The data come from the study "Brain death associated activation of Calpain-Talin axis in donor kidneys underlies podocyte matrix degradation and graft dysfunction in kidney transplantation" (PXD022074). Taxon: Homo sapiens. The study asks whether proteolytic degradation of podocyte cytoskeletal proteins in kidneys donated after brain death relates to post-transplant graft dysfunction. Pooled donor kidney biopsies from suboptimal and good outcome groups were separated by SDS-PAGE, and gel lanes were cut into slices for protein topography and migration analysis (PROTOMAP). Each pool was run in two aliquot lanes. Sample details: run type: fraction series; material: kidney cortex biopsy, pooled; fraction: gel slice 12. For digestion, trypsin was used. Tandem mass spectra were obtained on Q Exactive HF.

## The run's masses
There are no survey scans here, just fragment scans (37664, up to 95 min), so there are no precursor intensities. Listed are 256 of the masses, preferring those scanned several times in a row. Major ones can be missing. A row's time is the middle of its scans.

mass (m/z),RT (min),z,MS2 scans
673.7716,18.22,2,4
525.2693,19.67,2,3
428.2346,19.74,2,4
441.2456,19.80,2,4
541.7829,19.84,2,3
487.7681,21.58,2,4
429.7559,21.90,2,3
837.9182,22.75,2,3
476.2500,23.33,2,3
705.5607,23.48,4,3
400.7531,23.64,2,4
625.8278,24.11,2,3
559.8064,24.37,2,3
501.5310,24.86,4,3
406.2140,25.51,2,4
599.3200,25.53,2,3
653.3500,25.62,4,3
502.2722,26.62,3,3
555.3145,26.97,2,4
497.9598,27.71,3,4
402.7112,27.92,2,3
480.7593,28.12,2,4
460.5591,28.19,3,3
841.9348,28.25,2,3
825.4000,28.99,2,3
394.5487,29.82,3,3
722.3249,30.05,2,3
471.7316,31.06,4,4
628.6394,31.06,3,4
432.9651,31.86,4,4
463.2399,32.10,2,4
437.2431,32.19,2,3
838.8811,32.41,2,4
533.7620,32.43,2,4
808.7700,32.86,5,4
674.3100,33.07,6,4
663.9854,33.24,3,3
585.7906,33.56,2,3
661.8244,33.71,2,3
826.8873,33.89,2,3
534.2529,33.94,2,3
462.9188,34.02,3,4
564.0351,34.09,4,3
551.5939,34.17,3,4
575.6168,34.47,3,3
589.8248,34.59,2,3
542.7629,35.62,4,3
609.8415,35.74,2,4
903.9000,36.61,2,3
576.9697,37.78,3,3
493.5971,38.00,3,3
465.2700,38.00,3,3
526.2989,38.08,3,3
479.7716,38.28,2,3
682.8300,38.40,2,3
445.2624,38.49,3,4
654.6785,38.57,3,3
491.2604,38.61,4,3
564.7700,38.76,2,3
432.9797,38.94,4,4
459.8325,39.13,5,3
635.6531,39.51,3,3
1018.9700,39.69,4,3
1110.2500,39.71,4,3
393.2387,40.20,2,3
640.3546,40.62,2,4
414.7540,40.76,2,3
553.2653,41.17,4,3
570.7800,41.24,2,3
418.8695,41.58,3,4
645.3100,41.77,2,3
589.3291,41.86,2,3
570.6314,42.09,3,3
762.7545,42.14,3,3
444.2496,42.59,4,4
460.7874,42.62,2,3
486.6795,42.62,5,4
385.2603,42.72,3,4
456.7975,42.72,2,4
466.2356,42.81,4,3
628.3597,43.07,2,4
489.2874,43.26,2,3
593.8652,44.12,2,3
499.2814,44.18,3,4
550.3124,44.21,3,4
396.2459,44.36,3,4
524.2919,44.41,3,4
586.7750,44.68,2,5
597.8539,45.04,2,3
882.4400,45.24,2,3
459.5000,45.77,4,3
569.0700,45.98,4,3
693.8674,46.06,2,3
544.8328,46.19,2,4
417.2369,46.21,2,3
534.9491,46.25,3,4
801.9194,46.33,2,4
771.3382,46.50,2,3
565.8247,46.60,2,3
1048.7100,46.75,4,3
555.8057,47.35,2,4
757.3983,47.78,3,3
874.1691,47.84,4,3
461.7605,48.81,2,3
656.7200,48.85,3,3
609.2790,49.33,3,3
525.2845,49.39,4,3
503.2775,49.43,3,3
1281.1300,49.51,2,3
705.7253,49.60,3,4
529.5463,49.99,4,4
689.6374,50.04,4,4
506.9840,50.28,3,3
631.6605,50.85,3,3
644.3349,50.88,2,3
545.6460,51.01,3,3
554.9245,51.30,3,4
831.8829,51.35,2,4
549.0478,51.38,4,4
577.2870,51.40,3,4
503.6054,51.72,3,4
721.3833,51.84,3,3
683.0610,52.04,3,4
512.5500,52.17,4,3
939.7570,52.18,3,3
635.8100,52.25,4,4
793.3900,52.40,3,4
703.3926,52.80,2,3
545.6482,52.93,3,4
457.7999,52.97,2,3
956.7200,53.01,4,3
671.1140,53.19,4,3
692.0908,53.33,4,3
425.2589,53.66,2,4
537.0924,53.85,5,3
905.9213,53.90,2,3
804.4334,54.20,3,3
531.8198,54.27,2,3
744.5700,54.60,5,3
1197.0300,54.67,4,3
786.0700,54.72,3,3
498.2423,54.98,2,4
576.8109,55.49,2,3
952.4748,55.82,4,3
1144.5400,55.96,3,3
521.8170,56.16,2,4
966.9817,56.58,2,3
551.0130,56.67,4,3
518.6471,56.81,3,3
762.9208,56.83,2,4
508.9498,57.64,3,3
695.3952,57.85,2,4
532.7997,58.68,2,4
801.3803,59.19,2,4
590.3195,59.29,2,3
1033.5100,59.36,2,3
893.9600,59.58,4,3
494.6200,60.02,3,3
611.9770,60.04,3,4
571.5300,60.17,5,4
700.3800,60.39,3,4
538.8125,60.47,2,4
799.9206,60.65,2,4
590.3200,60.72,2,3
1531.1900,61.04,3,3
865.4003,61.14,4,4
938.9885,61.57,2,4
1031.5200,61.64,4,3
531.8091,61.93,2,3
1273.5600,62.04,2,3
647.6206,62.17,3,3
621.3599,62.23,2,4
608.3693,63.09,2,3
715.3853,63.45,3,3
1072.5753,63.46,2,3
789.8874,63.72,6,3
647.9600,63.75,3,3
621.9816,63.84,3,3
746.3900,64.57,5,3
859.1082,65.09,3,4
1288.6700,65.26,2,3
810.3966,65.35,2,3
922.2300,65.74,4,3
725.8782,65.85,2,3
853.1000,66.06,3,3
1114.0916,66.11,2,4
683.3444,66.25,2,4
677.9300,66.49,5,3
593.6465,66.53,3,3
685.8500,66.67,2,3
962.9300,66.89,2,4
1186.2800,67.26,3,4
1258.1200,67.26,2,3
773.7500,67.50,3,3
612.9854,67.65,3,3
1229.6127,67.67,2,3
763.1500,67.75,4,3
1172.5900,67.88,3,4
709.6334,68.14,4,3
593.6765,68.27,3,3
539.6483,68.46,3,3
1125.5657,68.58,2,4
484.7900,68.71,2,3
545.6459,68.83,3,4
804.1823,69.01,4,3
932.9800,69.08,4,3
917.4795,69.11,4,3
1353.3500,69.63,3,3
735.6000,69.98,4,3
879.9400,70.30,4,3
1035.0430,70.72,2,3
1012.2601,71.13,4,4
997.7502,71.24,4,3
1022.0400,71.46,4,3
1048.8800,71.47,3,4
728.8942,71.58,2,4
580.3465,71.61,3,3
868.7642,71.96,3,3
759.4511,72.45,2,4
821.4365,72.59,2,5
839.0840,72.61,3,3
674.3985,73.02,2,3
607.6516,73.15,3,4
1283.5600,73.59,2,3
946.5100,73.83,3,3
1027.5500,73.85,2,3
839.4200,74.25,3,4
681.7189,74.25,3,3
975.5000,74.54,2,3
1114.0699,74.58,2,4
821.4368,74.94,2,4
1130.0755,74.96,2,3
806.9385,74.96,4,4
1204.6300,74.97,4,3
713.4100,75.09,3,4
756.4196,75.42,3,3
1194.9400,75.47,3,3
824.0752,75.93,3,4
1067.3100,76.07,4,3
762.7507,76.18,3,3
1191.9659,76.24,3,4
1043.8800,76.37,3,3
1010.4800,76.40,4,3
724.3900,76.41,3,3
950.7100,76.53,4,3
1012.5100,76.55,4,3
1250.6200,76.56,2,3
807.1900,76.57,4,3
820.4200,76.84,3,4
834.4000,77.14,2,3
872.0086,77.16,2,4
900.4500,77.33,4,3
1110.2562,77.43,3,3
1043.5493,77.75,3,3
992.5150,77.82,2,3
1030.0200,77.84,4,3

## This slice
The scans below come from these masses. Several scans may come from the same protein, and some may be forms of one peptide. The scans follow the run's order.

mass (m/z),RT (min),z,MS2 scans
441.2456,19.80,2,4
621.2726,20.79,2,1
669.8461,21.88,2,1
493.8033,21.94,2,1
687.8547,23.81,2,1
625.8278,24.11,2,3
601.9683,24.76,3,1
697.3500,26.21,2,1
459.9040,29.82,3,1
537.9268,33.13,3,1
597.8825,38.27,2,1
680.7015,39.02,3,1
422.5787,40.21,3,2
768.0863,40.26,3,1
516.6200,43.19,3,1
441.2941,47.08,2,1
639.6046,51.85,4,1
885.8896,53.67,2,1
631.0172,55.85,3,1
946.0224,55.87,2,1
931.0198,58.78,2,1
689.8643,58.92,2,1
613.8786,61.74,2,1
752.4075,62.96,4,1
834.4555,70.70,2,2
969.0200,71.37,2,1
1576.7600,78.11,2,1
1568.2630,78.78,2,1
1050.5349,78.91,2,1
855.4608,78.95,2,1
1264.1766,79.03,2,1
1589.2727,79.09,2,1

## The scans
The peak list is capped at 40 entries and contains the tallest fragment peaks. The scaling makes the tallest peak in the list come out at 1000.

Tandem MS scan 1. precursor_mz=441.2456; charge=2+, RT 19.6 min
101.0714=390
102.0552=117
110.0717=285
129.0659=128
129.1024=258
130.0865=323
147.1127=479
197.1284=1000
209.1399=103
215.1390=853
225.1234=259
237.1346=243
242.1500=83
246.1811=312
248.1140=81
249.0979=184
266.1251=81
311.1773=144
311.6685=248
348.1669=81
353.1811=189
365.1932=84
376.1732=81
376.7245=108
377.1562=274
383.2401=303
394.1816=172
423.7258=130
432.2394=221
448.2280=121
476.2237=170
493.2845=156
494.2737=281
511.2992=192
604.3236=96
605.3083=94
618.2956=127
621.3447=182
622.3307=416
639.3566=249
Candidate: ELQQHVK
Est. probability: 99%
Ions assigned:
- y1, 147.1127
- y2, 246.1811
- y3, 383.2401
- y4, 511.2992
- y5, 639.3566
- y6(2+), 376.7245
- y1-H2O, 129.1024
- y1-NH3, 130.0865
- y4-H2O, 493.2845
- y4-NH3, 494.2737
- y5-NH3, 622.3307
- y5-NH3(2+), 311.6685
- b2-H2O, 225.1234
- b3-H2O, 353.1811
- b5-H2O, 618.2956
- a1, 102.0552
- a2, 215.1390
- p-H2O(2+), 432.2394
- internal-HV-CO, 209.1399
- internal-HV, 237.1346
- internal-LQ, 242.1500
- internal-QH, 266.1251
- internal-QHV, 365.1932
- internal-QQH, 394.1816
- immonium Q, 101.0714
- immonium H, 110.0717

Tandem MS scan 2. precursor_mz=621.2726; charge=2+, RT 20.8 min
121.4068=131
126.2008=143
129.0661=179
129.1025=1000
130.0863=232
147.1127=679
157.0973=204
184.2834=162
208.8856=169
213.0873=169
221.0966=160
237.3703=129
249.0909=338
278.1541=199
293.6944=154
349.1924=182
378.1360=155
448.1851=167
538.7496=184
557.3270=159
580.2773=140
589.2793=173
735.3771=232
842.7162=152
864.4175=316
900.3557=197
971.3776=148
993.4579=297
Candidate: M[+15.9949]TEEEEKAMK
Est. probability: 99%
Ions assigned:
- y1, 147.1127
- y2, 278.1541
- y3, 349.1924
- y6, 735.3771
- y7, 864.4175
- y8, 993.4579
- b2, 249.0909
- b3, 378.1360
- y1-H2O, 129.1025
- y1-NH3, 130.0863
- y9-H2O(2+), 538.7496
- a2, 221.0966
- p-CH4SO(2+), 589.2793

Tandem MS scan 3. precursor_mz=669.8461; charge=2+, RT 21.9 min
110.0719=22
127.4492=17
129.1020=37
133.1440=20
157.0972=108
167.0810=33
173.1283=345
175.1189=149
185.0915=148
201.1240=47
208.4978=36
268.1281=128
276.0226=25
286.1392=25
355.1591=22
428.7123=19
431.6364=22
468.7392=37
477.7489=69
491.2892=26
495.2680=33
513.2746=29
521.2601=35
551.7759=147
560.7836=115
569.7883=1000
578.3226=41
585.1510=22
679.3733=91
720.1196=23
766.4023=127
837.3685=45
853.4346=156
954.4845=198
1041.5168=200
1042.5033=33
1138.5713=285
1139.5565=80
Candidate: SLPSTSSTSSTKR
Est. probability: 99%
Ions assigned:
- y1, 175.1189
- y4, 491.2892
- y5, 578.3226
- y6, 679.3733
- y7, 766.4023
- y8, 853.4346
- y9, 954.4845
- y9(2+), 477.7489
- y10, 1041.5168
- y10(2+), 521.2601
- y11, 1138.5713
- y11(2+), 569.7883
- b2, 201.1240
- y9-H2O(2+), 468.7392
- y11-H2O(2+), 560.7836
- a2, 173.1283
- internal-PS-CO, 157.0972
- internal-PS-H2O, 167.0810
- internal-PS, 185.0915
- internal-PST-H2O, 268.1281
- internal-PST, 286.1392

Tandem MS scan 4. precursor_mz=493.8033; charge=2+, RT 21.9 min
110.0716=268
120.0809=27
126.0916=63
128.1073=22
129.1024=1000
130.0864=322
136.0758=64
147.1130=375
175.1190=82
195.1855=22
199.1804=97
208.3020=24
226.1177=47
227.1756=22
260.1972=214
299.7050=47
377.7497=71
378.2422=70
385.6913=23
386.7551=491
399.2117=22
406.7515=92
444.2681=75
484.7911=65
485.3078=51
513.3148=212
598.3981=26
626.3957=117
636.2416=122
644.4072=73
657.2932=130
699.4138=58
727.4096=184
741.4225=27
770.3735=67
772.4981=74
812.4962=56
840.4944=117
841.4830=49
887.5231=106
Candidate: VDKRVELK
Est. probability: 98%
Ions assigned:
- y1, 147.1130
- y2, 260.1972
- y5, 644.4072
- y6, 772.4981
- y6(2+), 386.7551
- y7, 887.5231
- y7(2+), 444.2681
- b6, 727.4096
- b7, 840.4944
- y1-H2O, 129.1024
- y1-NH3, 130.0864
- y5-H2O, 626.3957
- y6-H2O(2+), 377.7497
- y6-NH3(2+), 378.2422
- a6, 699.4138
- a7, 812.4962
- p-H2O(2+), 484.7911
- internal-KRVE, 513.3148

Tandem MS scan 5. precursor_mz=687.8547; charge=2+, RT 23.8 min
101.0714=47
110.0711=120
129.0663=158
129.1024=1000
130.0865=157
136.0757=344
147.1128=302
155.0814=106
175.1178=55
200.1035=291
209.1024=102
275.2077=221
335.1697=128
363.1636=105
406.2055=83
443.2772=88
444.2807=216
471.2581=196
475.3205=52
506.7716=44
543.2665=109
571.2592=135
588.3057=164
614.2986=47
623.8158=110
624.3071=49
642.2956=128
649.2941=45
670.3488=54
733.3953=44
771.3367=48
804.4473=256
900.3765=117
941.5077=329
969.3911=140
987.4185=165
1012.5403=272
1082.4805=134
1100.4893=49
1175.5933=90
Candidate: GAAYAHAEESIKK
Est. probability: 99%
Ions assigned:
- y1, 147.1128
- y2, 275.2077
- y4, 475.3205
- y6, 733.3953
- y7, 804.4473
- y8, 941.5077
- y8(2+), 471.2581
- y9, 1012.5403
- y9(2+), 506.7716
- y10, 1175.5933
- y10(2+), 588.3057
- y11(2+), 623.8158
- b2, 129.0663
- b3, 200.1035
- b4, 363.1636
- b6, 571.2592
- b7, 642.2956
- b8, 771.3367
- b9, 900.3765
- b10, 987.4185
- b11, 1100.4893
- y1-H2O, 129.1024
- y1-NH3, 130.0865
- b10-H2O, 969.3911
- b11-H2O, 1082.4805
- a2, 101.0714
- a4, 335.1697
- a6, 543.2665
- a7, 614.2986
- internal-AH, 209.1024
- immonium H, 110.0711
- immonium Y, 136.0757

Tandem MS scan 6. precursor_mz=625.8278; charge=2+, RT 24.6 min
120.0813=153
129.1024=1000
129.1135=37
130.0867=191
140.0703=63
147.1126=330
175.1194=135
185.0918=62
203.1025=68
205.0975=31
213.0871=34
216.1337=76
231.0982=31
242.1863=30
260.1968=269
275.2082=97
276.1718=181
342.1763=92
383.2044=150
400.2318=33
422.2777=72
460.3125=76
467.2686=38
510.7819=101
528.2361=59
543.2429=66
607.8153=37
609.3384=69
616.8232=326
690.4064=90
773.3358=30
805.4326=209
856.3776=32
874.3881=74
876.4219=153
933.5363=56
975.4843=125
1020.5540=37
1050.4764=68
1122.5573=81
Candidate: ETSKDTETVLK
Est. probability: 99%
Ions assigned:
- y1, 147.1126
- y2, 260.1968
- y4, 460.3125
- y6, 690.4064
- y7, 805.4326
- y8, 933.5363
- y8(2+), 467.2686
- y9, 1020.5540
- y9(2+), 510.7819
- b2, 231.0982
- y1-H2O, 129.1024
- y1-NH3, 130.0867
- y2-H2O, 242.1863
- b2-H2O, 213.0871
- b5-H2O, 543.2429
- b7-H2O, 773.3358
- b8-H2O, 874.3881
- a2, 203.1025
- p-H2O(2+), 616.8232
- internal-SK, 216.1337

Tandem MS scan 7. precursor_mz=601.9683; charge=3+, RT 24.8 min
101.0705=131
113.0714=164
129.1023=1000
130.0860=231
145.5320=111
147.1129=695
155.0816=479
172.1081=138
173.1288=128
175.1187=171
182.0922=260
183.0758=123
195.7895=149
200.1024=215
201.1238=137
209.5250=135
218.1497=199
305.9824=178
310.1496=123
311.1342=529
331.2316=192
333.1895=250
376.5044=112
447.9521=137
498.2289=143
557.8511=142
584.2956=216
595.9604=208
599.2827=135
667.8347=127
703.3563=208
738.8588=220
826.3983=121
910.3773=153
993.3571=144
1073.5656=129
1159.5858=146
Candidate: QAQAADKMKEQEDLAK
Est. probability: 90%
Ions assigned:
- y1, 147.1129
- y2, 218.1497
- y3, 331.2316
- y6, 703.3563
- y11(2+), 667.8347
- y13(2+), 738.8588
- b2, 200.1024
- y1-H2O, 129.1023
- y1-NH3, 130.0860
- y2-NH3, 201.1238
- b2-H2O, 182.0922
- b2-NH3, 183.0758
- b3-H2O, 310.1496
- b3-NH3, 311.1342
- b8-H2O, 826.3983
- a1, 101.0705
- a2, 172.1081
- p-H2O(3+), 595.9604

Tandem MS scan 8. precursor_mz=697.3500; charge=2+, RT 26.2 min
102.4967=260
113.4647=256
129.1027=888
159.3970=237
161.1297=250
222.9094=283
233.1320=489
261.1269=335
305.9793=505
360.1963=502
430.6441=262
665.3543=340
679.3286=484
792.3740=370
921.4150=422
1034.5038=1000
Candidate: M[+15.9949]LVIEQC[+57.0215]KNSR
Est. probability: 90%
Ions assigned:
- y6, 792.3740
- y7, 921.4150
- y8, 1034.5038
- b2, 261.1269
- b3, 360.1963
- a2, 233.1320
- p-CH4SO(2+), 665.3543

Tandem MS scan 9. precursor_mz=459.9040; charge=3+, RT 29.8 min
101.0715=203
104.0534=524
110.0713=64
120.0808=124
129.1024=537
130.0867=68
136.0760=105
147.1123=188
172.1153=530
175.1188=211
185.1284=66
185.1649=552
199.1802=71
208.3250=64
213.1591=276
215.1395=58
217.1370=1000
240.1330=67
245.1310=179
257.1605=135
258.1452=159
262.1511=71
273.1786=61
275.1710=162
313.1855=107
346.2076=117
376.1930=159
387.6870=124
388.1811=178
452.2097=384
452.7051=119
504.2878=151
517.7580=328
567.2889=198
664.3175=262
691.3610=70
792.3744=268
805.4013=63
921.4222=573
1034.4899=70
Compared with scan 8, this peptide measures about 16.00 Da lighter. Shared peaks include scan 8's y6 and y7. Moved by the same mass: scan 8's b2 to 245.1310.
Candidate: MLVIEQC[+57.0215]KNSR
Est. probability: 99%
Ions assigned:
- y1, 175.1188
- y2, 262.1511
- y3, 376.1930
- y4, 504.2878
- y5, 664.3175
- y6, 792.3744
- y7, 921.4222
- y8(2+), 517.7580
- y9(2+), 567.2889
- b2, 245.1310
- y6-H2O(2+), 387.6870
- y6-NH3(2+), 388.1811
- y7-H2O(2+), 452.2097
- y7-NH3(2+), 452.7051
- a2, 217.1370
- internal-LV-CO, 185.1649
- internal-LV, 213.1591
- immonium Q, 101.0715
- immonium M, 104.0534

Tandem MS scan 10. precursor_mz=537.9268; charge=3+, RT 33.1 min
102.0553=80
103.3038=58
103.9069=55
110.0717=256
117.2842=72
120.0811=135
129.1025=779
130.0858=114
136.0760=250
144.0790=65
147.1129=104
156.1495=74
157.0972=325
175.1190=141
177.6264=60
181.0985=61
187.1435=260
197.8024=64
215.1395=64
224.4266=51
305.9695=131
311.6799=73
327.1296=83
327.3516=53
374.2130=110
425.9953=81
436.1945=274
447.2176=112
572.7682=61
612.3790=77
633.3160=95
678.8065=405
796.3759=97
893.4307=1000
Candidate: GVVPDNHPYC[+57.0215]VGAAR
Est. probability: 99%
Ions assigned:
- y1, 175.1190
- y4, 374.2130
- y6, 633.3160
- y7, 796.3759
- y8, 893.4307
- y8(2+), 447.2176
- y10(2+), 572.7682
- y12(2+), 678.8065
- b2, 157.0972
- a2, 129.1025
- internal-PDN, 327.1296
- immonium H, 110.0717
- immonium Y, 136.0760

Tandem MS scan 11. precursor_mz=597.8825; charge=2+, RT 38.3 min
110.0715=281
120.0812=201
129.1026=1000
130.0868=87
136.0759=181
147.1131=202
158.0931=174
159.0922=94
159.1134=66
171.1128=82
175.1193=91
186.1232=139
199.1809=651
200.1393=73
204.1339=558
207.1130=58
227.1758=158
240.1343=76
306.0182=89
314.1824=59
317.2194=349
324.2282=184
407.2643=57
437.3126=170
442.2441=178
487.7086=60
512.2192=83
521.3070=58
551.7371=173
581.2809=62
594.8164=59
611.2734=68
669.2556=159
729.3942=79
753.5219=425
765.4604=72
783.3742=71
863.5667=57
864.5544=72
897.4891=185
Candidate: NAKQPLLIIGK
Est. probability: 99%
Ions assigned:
- y1, 147.1131
- y2, 204.1339
- y3, 317.2194
- y7, 753.5219
- b3, 314.1824
- b4, 442.2441
- b7, 765.4604
- y1-H2O, 129.1026
- y1-NH3, 130.0868
- y2-H2O, 186.1232
- y8-NH3, 864.5544
- a2, 158.0931
- internal-PLL, 324.2282
- internal-PLLI, 437.3126

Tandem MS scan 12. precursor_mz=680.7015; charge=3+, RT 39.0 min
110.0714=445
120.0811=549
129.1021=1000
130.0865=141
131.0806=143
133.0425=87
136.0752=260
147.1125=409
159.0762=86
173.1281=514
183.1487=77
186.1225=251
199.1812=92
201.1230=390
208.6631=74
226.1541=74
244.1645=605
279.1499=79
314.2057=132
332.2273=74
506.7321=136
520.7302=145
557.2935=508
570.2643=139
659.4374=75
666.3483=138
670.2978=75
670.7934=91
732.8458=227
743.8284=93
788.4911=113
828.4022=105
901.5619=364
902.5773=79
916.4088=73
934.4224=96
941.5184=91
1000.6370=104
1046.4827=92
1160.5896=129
Candidate: GTNDMKQQHVIETLIGKK
Est. probability: 90%
Ions assigned:
- y1, 147.1125
- y3, 332.2273
- y6, 659.4374
- y7, 788.4911
- y8, 901.5619
- y9, 1000.6370
- y16(2+), 941.5184
- b2, 159.0762
- b9(2+), 520.7302
- b10(2+), 570.2643
- y1-H2O, 129.1021
- y1-NH3, 130.0865
- b13-H2O(2+), 732.8458
- a2, 131.0806
- immonium H, 110.0714

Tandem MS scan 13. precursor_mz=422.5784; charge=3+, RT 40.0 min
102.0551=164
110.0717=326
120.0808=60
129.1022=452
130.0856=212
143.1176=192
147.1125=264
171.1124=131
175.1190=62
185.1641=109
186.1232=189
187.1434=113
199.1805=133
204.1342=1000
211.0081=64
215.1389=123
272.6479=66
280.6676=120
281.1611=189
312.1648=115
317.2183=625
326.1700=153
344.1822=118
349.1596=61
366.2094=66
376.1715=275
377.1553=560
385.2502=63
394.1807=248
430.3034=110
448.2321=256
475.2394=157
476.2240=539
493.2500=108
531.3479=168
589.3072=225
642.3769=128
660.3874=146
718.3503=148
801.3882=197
Candidate: QQHVIETLIGK
Est. probability: 99%
Ions assigned:
- y1, 147.1125
- y2, 204.1342
- y3, 317.2183
- y4, 430.3034
- y5, 531.3479
- y6, 660.3874
- b3, 394.1807
- b4, 493.2500
- y1-H2O, 129.1022
- y1-NH3, 130.0856
- y2-H2O, 186.1232
- y6-H2O, 642.3769
- b3-H2O, 376.1715
- b3-NH3, 377.1553
- b4-H2O, 475.2394
- b4-NH3, 476.2240
- b5-NH3, 589.3072
- b6-NH3, 718.3503
- internal-IG-CO, 143.1176
- internal-IG, 171.1124
- internal-TL-CO, 187.1434
- internal-TL, 215.1389
- internal-IET-H2O, 326.1700
- internal-IET, 344.1822
- immonium E, 102.0551
- immonium H, 110.0717

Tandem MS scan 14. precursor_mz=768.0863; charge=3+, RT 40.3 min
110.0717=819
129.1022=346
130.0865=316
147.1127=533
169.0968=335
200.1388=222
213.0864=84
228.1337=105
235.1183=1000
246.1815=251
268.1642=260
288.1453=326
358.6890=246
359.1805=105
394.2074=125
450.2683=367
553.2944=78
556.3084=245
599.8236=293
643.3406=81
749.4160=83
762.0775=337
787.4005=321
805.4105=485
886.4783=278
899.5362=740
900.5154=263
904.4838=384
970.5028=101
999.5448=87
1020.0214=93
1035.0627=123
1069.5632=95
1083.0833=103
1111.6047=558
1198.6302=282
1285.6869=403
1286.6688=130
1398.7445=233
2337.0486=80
Candidate: HPAVVETAVISSPDP[+15.9949]VRGEVVK
Est. probability: 50%
Could also be: other [50%]
Ions assigned:
- y1, 147.1127
- y2, 246.1815
- y8, 899.5362
- y8(2+), 450.2683
- y10, 1111.6047
- y10(2+), 556.3084
- y11, 1198.6302
- y11(2+), 599.8236
- y12, 1285.6869
- y12(2+), 643.3406
- y13, 1398.7445
- y14(2+), 749.4160
- y21(2+), 1083.0833
- b2, 235.1183
- b8, 805.4105
- b9, 904.4838
- b17(2+), 886.4783
- y1-H2O, 129.1022
- y1-NH3, 130.0865
- b3-H2O, 288.1453
- b7-H2O(2+), 358.6890
- b8-H2O, 787.4005
- b8-H2O(2+), 394.2074
- b10-H2O, 999.5448
- b19-H2O(2+), 970.5028
- b20-H2O(2+), 1020.0214
- b21-H2O(2+), 1069.5632
- p-H2O(3+), 762.0775
- internal-PA, 169.0968
- internal-PD, 213.0864
- internal-PAV, 268.1642
- immonium H, 110.0717

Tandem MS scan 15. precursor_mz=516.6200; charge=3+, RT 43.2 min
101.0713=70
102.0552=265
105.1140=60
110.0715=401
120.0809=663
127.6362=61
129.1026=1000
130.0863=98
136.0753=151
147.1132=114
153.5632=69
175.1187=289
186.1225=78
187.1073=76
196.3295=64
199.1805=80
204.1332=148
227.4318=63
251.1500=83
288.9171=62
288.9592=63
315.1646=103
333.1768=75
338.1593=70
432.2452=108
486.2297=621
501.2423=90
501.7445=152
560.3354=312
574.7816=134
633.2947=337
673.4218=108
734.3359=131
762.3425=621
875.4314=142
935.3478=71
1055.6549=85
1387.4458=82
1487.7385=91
Candidate: RDVDFELIKVEGK
Est. probability: 99%
Ions assigned:
- y1, 147.1132
- y2, 204.1332
- y3, 333.1768
- y4, 432.2452
- y5, 560.3354
- y6, 673.4218
- b4, 486.2297
- b5, 633.2947
- b6, 762.3425
- b7, 875.4314
- y1-H2O, 129.1026
- y1-NH3, 130.0863
- y2-H2O, 186.1225
- y2-NH3, 187.1073
- y3-H2O, 315.1646
- immonium E, 102.0552
- immonium F, 120.0809

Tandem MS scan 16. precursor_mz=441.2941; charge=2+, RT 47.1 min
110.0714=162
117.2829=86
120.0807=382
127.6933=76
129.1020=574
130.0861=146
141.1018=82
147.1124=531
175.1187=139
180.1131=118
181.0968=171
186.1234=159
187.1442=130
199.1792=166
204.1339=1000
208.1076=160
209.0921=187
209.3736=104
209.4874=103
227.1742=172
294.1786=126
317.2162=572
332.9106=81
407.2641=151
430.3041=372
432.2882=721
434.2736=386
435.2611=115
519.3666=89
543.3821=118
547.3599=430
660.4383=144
Compared with scan 11, the neutral mass is about 313.18 Da lighter. Recurring here: that scan's y1, y2 and y3.
Candidate: QPLLIIGK
Est. probability: 99%
Ions assigned:
- y1, 147.1124
- y2, 204.1339
- y3, 317.2162
- y4, 430.3041
- y5, 543.3821
- y1-H2O, 129.1020
- y1-NH3, 130.0861
- y2-H2O, 186.1234
- b2-H2O, 208.1076
- b2-NH3, 209.0921
- b4-H2O, 434.2736
- b4-NH3, 435.2611
- b5-H2O, 547.3599
- b6-H2O, 660.4383
- p-H2O(2+), 432.2882
- internal-LL-CO, 199.1792
- internal-LL, 227.1742

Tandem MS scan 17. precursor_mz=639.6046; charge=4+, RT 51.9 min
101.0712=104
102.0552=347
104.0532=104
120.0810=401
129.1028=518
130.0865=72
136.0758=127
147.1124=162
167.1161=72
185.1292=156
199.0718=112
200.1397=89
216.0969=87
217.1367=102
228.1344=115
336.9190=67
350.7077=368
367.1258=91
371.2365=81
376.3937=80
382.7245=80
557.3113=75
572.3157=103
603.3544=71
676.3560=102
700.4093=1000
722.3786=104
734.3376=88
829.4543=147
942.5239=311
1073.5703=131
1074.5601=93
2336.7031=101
Candidate: QSLADTTKPSLINIMIEPQATRK
Est. probability: 90%
Ions assigned:
- y1, 147.1124
- y5, 603.3544
- y6, 700.4093
- y6(2+), 350.7077
- y7, 829.4543
- y8, 942.5239
- y9, 1073.5703
- b2, 216.0969
- y1-H2O, 129.1028
- y1-NH3, 130.0865
- b2-NH3, 199.0718
- b13-H2O(2+), 676.3560
- a1, 101.0712
- internal-LA, 185.1292
- internal-IN-CO, 200.1397
- internal-IN, 228.1344
- immonium E, 102.0552
- immonium M, 104.0532

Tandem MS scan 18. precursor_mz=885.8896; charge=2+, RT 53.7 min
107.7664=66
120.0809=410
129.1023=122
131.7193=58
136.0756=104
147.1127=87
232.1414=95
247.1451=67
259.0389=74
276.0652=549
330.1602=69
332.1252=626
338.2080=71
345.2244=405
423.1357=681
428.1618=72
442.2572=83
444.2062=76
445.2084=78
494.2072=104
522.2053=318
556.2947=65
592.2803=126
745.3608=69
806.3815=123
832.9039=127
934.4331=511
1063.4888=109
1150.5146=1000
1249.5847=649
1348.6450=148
Candidate: DC[+57.0215]FVVSEGANTMDIGR
Est. probability: 99%
Ions assigned:
- y2, 232.1414
- y3, 345.2244
- y7, 806.3815
- y9, 934.4331
- y10, 1063.4888
- y11, 1150.5146
- y12, 1249.5847
- y13, 1348.6450
- b2, 276.0652
- b3, 423.1357
- b4, 522.2053
- a4, 494.2072
- internal-FV, 247.1451
- immonium F, 120.0809

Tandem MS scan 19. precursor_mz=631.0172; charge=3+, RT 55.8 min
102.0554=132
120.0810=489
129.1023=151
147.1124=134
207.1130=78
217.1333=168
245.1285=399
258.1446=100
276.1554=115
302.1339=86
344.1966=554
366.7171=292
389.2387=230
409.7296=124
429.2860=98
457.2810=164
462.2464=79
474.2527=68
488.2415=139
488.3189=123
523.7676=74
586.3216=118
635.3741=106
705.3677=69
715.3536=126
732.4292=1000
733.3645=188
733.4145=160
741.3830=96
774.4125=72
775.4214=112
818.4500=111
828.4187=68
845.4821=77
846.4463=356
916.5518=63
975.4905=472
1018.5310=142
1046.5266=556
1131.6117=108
Candidate: FSARPSSIEAIPFVIEK
Est. probability: 99%
Ions assigned:
- y1, 147.1124
- y2, 276.1554
- y3, 389.2387
- y5, 635.3741
- y6, 732.4292
- y6(2+), 366.7171
- y8, 916.5518
- b4, 462.2464
- b7, 733.3645
- b8, 846.4463
- b9, 975.4905
- b10, 1046.5266
- b10(2+), 523.7676
- y1-H2O, 129.1023
- y2-H2O, 258.1446
- b7-H2O, 715.3536
- a2, 207.1130
- a7, 705.3677
- a8, 818.4500
- a10, 1018.5310
- internal-PF-CO, 217.1333
- internal-PF, 245.1285
- internal-PFV, 344.1966
- internal-IPFV, 457.2810
- internal-PFVIE, 586.3216
- immonium E, 102.0554
- immonium F, 120.0810

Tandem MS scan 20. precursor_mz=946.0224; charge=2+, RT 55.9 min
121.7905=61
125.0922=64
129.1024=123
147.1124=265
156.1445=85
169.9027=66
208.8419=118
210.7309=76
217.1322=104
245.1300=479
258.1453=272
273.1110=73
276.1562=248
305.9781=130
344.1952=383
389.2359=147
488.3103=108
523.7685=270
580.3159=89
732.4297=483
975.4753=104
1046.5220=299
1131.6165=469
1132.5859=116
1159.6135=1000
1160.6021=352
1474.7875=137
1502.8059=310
The same neutral mass as scan 19, at another charge and at about the same time. Recurring here: that scan's b10, b10(2+), y1, y2, y3 and y6.
Candidate: FSARPSSIEAIPFVIEK
Est. probability: 90%
Ions assigned:
- y1, 147.1124
- y2, 276.1562
- y3, 389.2359
- y4, 488.3103
- y6, 732.4297
- b10, 1046.5220
- b10(2+), 523.7685
- b11, 1159.6135
- b11(2+), 580.3159
- b14, 1502.8059
- y1-H2O, 129.1024
- y2-H2O, 258.1453
- a11, 1131.6165
- internal-PF-CO, 217.1322
- internal-PF, 245.1300
- internal-PFV, 344.1952

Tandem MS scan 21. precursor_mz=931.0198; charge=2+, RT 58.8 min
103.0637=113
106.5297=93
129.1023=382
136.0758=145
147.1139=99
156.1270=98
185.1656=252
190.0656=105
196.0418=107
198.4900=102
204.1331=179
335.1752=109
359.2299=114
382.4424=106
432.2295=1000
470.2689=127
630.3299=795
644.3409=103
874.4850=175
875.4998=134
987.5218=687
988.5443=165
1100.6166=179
Candidate: LVEQYKLPFLPTPMGK
Est. probability: 99%
Ions assigned:
- y1, 147.1139
- y2, 204.1331
- y3, 335.1752
- y4, 432.2295
- y6, 630.3299
- y9, 987.5218
- y10, 1100.6166
- y15(2+), 874.4850
- b4, 470.2689
- y1-H2O, 129.1023
- a2, 185.1656
- immonium Y, 136.0758

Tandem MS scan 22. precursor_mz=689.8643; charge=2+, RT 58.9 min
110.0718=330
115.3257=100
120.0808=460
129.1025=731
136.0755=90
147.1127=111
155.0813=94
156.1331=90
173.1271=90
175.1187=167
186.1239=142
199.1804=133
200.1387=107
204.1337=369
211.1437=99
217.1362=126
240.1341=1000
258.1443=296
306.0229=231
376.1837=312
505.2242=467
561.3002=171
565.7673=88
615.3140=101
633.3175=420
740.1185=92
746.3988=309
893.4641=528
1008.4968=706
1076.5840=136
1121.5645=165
Candidate: GSLLDFLKEGDGK
Est. probability: 99%
Ions assigned:
- y1, 147.1127
- y2, 204.1337
- y4, 376.1837
- y5, 505.2242
- y8, 893.4641
- y9, 1008.4968
- y10, 1121.5645
- y10(2+), 561.3002
- b3, 258.1443
- b6, 633.3175
- b7, 746.3988
- y1-H2O, 129.1025
- y2-H2O, 186.1239
- b3-H2O, 240.1341
- b6-H2O, 615.3140
- immonium F, 120.0808

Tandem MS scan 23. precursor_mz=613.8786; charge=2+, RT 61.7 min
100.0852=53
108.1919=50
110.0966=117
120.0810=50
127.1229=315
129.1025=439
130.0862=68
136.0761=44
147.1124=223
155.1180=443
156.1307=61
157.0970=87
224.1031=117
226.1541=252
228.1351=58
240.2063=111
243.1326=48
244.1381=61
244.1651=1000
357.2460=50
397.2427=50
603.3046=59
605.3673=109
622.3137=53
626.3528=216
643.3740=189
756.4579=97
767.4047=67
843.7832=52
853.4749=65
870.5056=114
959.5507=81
Candidate: [+26.0157]-KIEFVLNLPK
Est. probability: 85%
Could also be: other [15%]
Ions assigned:
- y1, 147.1124
- y2, 244.1651
- y3, 357.2460
- y8, 959.5507
- b1, 155.1180
- b3, 397.2427
- b5, 643.3740
- b6, 756.4579
- b7, 870.5056
- y1-H2O, 129.1025
- y1-NH3, 130.0862
- y2-H2O, 226.1541
- b5-NH3, 626.3528
- b7-NH3, 853.4749
- a1, 127.1229
- a2, 240.2063
- p-NH3(2+), 605.3673
- internal-LN, 228.1351
- internal-IE, 243.1326
- immonium F, 120.0810

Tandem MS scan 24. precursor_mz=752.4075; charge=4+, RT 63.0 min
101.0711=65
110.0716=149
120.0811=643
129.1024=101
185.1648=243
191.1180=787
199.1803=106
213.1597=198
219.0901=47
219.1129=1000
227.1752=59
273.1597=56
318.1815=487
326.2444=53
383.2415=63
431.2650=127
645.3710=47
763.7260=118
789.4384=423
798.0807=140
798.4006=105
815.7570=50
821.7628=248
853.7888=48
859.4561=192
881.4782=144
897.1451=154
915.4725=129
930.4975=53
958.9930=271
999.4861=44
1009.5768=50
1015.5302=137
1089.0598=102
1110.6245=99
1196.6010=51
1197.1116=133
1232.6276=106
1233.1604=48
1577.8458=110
Candidate: AFVILASQFLSHDPEQLTKELQQHVK
Est. probability: 99%
Ions assigned:
- y3, 383.2415
- y7, 881.4782
- y8, 1009.5768
- y9, 1110.6245
- y13, 1577.8458
- y13(2+), 789.4384
- y15(2+), 915.4725
- y16(2+), 958.9930
- y17(2+), 1015.5302
- y18(2+), 1089.0598
- y20(2+), 1196.6010
- y20(3+), 798.0807
- y21(3+), 821.7628
- y22(3+), 859.4561
- y23(3+), 897.1451
- b2, 219.1129
- b3, 318.1815
- b4, 431.2650
- y1-H2O, 129.1024
- a2, 191.1180
- internal-VI-CO, 185.1648
- internal-IL-CO, 199.1803
- internal-VI, 213.1597
- internal-IL, 227.1752
- internal-VIL, 326.2444
- immonium Q, 101.0711
- immonium H, 110.0716
- immonium F, 120.0811
- y20(2+) iso1, 1197.1116

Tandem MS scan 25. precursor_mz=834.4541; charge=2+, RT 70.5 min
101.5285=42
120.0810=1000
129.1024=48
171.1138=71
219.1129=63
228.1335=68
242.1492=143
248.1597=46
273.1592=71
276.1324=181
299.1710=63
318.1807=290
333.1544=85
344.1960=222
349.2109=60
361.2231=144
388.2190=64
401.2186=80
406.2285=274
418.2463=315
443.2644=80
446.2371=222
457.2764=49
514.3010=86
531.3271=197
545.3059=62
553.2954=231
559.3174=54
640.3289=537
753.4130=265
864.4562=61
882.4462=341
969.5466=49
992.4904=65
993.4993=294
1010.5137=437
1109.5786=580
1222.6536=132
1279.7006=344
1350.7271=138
Candidate: LGFAGLVQEISFGTTK
Est. probability: 99%
Ions assigned:
- y2, 248.1597
- y3, 349.2109
- y4, 406.2285
- y5, 553.2954
- y6, 640.3289
- y7, 753.4130
- y8, 882.4462
- y9, 1010.5137
- y10, 1109.5786
- y11, 1222.6536
- y12, 1279.7006
- y13, 1350.7271
- b2, 171.1138
- b3, 318.1807
- b5, 446.2371
- b6, 559.3174
- y1-H2O, 129.1024
- y4-H2O, 388.2190
- y8-H2O, 864.4562
- y9-H2O, 992.4904
- y9-NH3, 993.4993
- a5, 418.2463
- a6, 531.3271
- internal-FA, 219.1129
- internal-VQ, 228.1335
- internal-AGL, 242.1492
- internal-GFA, 276.1324
- internal-GFAG, 333.1544
- immonium F, 120.0810

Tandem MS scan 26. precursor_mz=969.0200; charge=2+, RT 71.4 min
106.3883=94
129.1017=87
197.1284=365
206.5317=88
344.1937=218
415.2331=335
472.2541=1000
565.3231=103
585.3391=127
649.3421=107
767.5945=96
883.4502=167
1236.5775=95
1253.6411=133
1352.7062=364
Candidate: [+26.0157]-LGFAGLVQEISFGTTKDK
Est. probability: 40%
Could also be: other [60%]
Ions assigned:
- y8, 883.4502
- y11, 1253.6411
- y12, 1352.7062
- b2, 197.1284
- b3, 344.1937
- b4, 415.2331
- b5, 472.2541
- b6, 585.3391
- y1-H2O, 129.1017

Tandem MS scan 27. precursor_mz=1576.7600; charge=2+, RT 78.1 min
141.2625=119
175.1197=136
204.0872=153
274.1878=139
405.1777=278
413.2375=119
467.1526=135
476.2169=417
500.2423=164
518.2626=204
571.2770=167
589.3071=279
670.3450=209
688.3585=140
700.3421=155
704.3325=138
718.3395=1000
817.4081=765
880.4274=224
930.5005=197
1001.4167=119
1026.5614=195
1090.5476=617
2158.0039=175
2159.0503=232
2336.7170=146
Candidate: AFADALEVIPMALSENSGMNPIQTM[+15.9949]TEVR selected as M+1
Est. probability: 70%
Could also be: AFADALEVIPMALSENSGMN[+0.9840]PIQTM[+15.9949]TEVR [15%]; AFADALEVIPMALSEN[+0.9840]SGMNPIQTM[+15.9949]TEVR [5%]
Either deamidation, or the instrument picked a heavier isotope.
Ions assigned, taking the likeliest candidate:
- y1, 175.1197
- y2, 274.1878
- y7, 880.4274
- y9, 1090.5476
- b4, 405.1777
- b5, 476.2169
- b6, 589.3071
- b7, 718.3395
- b8, 817.4081
- b9, 930.5005
- b21, 2159.0503
- y9-CH4SO, 1026.5614
- b6-H2O, 571.2770
- b7-H2O, 700.3421

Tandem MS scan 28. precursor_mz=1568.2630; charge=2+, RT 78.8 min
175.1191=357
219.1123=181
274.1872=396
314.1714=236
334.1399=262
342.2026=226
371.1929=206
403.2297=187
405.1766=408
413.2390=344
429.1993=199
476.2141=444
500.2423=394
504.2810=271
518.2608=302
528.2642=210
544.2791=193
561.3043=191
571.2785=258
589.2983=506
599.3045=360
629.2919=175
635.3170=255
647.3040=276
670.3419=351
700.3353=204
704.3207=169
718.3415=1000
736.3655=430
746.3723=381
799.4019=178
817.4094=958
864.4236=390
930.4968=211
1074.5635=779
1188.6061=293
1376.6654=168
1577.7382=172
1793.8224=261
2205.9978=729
Candidate: AFADALEVIPMALSENSGMNPIQTMTEVR
Est. probability: 99%
Ions assigned:
- y1, 175.1191
- y2, 274.1872
- y3, 403.2297
- y4, 504.2810
- y5, 635.3170
- y6, 736.3655
- y7, 864.4236
- y9, 1074.5635
- y10, 1188.6061
- y12, 1376.6654
- y14, 1577.7382
- y16, 1793.8224
- b2, 219.1123
- b4, 405.1766
- b5, 476.2141
- b6, 589.2983
- b7, 718.3415
- b8, 817.4094
- b9, 930.4968
- b7-H2O, 700.3353
- b8-H2O, 799.4019
- a6, 561.3043
- internal-ALE, 314.1714
- internal-FAD, 334.1399
- internal-LEV, 342.2026
- internal-ADAL, 371.1929
- internal-ALEV, 413.2390
- internal-DALE, 429.1993
- internal-PMALSE, 629.2919

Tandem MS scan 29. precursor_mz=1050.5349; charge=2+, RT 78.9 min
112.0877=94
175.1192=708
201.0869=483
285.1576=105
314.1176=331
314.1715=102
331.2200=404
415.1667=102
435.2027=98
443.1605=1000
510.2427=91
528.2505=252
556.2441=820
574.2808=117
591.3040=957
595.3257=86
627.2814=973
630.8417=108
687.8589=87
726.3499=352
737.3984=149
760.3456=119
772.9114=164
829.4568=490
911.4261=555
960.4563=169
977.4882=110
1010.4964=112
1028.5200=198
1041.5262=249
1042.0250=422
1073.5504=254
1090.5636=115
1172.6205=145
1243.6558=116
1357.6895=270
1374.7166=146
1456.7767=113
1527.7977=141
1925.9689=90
Candidate: [-17.0265]-QMAEIAVNAVLTVADMERR
Est. probability: 99%
Ions assigned:
- y1, 175.1192
- y2, 331.2200
- y4, 591.3040
- y8, 977.4882
- y9, 1090.5636
- y10(2+), 595.3257
- y11(2+), 630.8417
- y12, 1374.7166
- y12(2+), 687.8589
- y13(2+), 737.3984
- y14(2+), 772.9114
- y15(2+), 829.4568
- b3, 314.1176
- b4, 443.1605
- b5, 556.2441
- b6, 627.2814
- b7, 726.3499
- b9, 911.4261
- b10, 1010.4964
- y4-NH3, 574.2808
- y6-NH3, 760.3456
- y8-NH3, 960.4563
- y9-NH3, 1073.5504
- y10-NH3, 1172.6205
- y11-NH3, 1243.6558
- y12-NH3, 1357.6895
- y14-NH3, 1527.7977
- a4, 415.1667
- a5, 528.2505
- p-H2O(2+), 1041.5262
- p-NH3(2+), 1042.0250
- internal-AE, 201.0869
- internal-AVN, 285.1576
- internal-AEI, 314.1715
- immonium R-NH3, 112.0877

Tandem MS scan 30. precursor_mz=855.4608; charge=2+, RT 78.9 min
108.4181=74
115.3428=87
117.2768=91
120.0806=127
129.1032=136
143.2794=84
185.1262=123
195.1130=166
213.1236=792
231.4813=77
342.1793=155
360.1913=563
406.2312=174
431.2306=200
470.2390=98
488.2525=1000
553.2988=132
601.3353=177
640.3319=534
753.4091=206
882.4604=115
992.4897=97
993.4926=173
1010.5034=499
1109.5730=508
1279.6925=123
Against scan 25, the neutral mass is about 42.01 Da heavier. Shared peaks include scan 25's y4, y5, y6, y7, y8, y9, y10 and y12. Moved by the same mass: that scan's b2 to 213.1236, b3 to 360.1913, b5 to 488.2525, b6 to 601.3353.
Candidate: [+42.0106]-LGFAGLVQEISFGTTK
Est. probability: 85%
Could also be: other [15%]
Ions assigned:
- y4, 406.2312
- y5, 553.2988
- y6, 640.3319
- y7, 753.4091
- y8, 882.4604
- y9, 1010.5034
- y10, 1109.5730
- y12, 1279.6925
- b2, 213.1236
- b3, 360.1913
- b4, 431.2306
- b5, 488.2525
- b6, 601.3353
- y1-H2O, 129.1032
- y9-NH3, 993.4926
- b2-H2O, 195.1130
- b3-H2O, 342.1793
- b5-H2O, 470.2390
- a2, 185.1262
- immonium F, 120.0806

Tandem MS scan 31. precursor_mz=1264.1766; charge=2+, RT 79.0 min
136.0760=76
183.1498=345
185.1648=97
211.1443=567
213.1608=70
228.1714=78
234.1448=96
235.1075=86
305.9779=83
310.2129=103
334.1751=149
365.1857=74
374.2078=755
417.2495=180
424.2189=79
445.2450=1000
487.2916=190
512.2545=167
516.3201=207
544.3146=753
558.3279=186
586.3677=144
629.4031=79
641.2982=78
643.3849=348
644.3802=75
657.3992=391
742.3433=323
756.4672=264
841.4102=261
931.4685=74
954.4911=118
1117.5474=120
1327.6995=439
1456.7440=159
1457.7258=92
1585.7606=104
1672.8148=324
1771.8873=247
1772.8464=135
Candidate: LVPLYAVVSEEPIYIVTEFMSK
Est. probability: 99%
Ions assigned:
- y2, 234.1448
- y3, 365.1857
- y4, 512.2545
- y5, 641.2982
- y6, 742.3433
- y7, 841.4102
- y8, 954.4911
- y11, 1327.6995
- y12, 1456.7440
- y14, 1672.8148
- y15, 1771.8873
- b2, 213.1608
- b3, 310.2129
- b5, 586.3677
- b6, 657.3992
- b7, 756.4672
- a2, 185.1648
- a6, 629.4031
- internal-PL-CO, 183.1498
- internal-PL, 211.1443
- internal-YA, 235.1075
- internal-YAV, 334.1751
- internal-PLY, 374.2078
- internal-PLYA, 445.2450
- internal-PIYI, 487.2916
- internal-PLYAV, 544.3146
- internal-PLYAVV, 643.3849
- immonium Y, 136.0760

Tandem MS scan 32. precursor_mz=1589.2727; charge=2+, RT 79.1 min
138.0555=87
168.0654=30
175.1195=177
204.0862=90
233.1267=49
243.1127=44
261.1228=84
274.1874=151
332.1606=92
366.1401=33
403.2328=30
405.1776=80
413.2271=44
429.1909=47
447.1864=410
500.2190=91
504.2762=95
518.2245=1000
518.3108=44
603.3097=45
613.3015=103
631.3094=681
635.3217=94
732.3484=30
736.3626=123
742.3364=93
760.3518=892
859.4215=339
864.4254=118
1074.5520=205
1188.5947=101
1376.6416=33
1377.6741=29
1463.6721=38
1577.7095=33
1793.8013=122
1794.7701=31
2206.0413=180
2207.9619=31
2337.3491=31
Against scan 28, this peptide measures about 42.02 Da heavier. The peaks in common include that scan's y4, y5, y6, y7, y9, y10, y12 and y16. Moved by the same mass: that scan's b4 to 447.1864, b5 to 518.2245, b6 to 631.3094, b7 to 760.3518, b8 to 859.4215.
Candidate: [+42.0106]-AFADALEVIPMALSENSGMNPIQTMTEVR
Est. probability: 90%
Ions assigned:
- y1, 175.1195
- y2, 274.1874
- y3, 403.2328
- y4, 504.2762
- y5, 635.3217
- y6, 736.3626
- y7, 864.4254
- y9, 1074.5520
- y10, 1188.5947
- y12, 1376.6416
- y13, 1463.6721
- y16, 1793.8013
- y20, 2206.0413
- b2, 261.1228
- b3, 332.1606
- b4, 447.1864
- b5, 518.2245
- b6, 631.3094
- b7, 760.3518
- b8, 859.4215
- b2-H2O, 243.1127
- b5-H2O, 500.2190
- b6-H2O, 613.3015
- b7-H2O, 742.3364
- a2, 233.1267
- a6, 603.3097
- internal-FADA, 405.1776

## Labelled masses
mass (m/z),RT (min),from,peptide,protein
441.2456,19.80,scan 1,ELQQHVK,ACSM2B (or a close relative)
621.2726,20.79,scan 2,M[+15.9949]TEEEEKAMK,SLC5A1
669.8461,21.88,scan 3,SLPSTSSTSSTKR,NFIA
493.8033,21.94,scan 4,VDKRVELK,IGHG3
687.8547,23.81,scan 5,GAAYAHAEESIKK,HACL1
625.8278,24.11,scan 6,ETSKDTETVLK,ARFGAP3
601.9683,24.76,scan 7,QAQAADKMKEQEDLAK,ARFGAP3
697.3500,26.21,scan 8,M[+15.9949]LVIEQC[+57.0215]KNSR,CCT5
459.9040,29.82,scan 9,MLVIEQC[+57.0215]KNSR,CCT5
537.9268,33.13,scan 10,GVVPDNHPYC[+57.0215]VGAAR,HACL1
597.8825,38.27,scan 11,NAKQPLLIIGK,HACL1
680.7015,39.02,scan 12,GTNDMKQQHVIETLIGKK,CCT5
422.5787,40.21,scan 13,QQHVIETLIGK,CCT5
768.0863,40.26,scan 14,HPAVVETAVISSPDP[+15.9949]VRGEVVK (only a guess),"ACSM2B (or a close relative), if the peptide is right"
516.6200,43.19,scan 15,RDVDFELIKVEGK,CCT5
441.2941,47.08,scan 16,QPLLIIGK,HACL1
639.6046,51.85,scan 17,QSLADTTKPSLINIMIEPQATRK,HACL1
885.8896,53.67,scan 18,DC[+57.0215]FVVSEGANTMDIGR,HACL1
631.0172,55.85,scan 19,FSARPSSIEAIPFVIEK,HACL1
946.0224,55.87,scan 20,FSARPSSIEAIPFVIEK,HACL1
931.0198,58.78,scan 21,LVEQYKLPFLPTPMGK,HACL1
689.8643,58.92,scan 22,GSLLDFLKEGDGK,YES1
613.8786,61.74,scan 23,[+26.0157]-KIEFVLNLPK,ACSM2B (or a close relative)
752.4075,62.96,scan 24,AFVILASQFLSHDPEQLTKELQQHVK,ACSM2B
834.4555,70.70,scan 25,LGFAGLVQEISFGTTK,CCT5
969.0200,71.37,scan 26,[+26.0157]-LGFAGLVQEISFGTTKDK (only a guess),"CCT5, if the peptide is right"
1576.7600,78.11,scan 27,AFADALEVIPMALSENSGMNPIQTM[+15.9949]TEVR selected as M+1 (uncertain),CCT5
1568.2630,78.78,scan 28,AFADALEVIPMALSENSGMNPIQTMTEVR,CCT5
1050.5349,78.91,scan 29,[-17.0265]-QMAEIAVNAVLTVADMERR,CCT5
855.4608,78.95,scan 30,[+42.0106]-LGFAGLVQEISFGTTK,CCT5
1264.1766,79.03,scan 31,LVPLYAVVSEEPIYIVTEFMSK,YES1
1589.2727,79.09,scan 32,[+42.0106]-AFADALEVIPMALSENSGMNPIQTMTEVR,CCT5

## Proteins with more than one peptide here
- Scans 1, 23 and 24: 3 peptides of Acyl-coenzyme A synthetase ACSM2B, mitochondrial (ACSM2B, Q68CK6). These scans cover residues 507-532 and 543-552 of its 577 residues. 2 of the peptides could also come from a close relative. Scan 14 may belong here too.
- Scans 5, 10, 11, 16, 17, 18, 19, 20 and 21: 8 peptides of 2-hydroxyacyl-CoA lyase 1 (HACL1, Q9UJ83). These scans cover residues 137-153, 212-266, 391-406 and 544-566 of its 578 residues.
- Scans 6 and 7: 2 peptides of ADP-ribosylation factor GTPase-activating protein 3 (ARFGAP3, Q9NP61). These scans cover residues 248-263 and 382-392 of its 516 residues.
- Scans 8, 9, 12, 13, 15, 25, 27, 28, 29, 30 and 32: 7 peptides of T-complex protein 1 subunit epsilon (CCT5, P48643). These scans cover residues 184-214, 353-368, 371-381, 450-478 and 497-514 of its 541 residues. Scan 26 may belong here too.
- Scans 22 and 31: 2 peptides of Tyrosine-protein kinase Yes (YES1, P07947). These scans cover residues 332-366 of its 543 residues.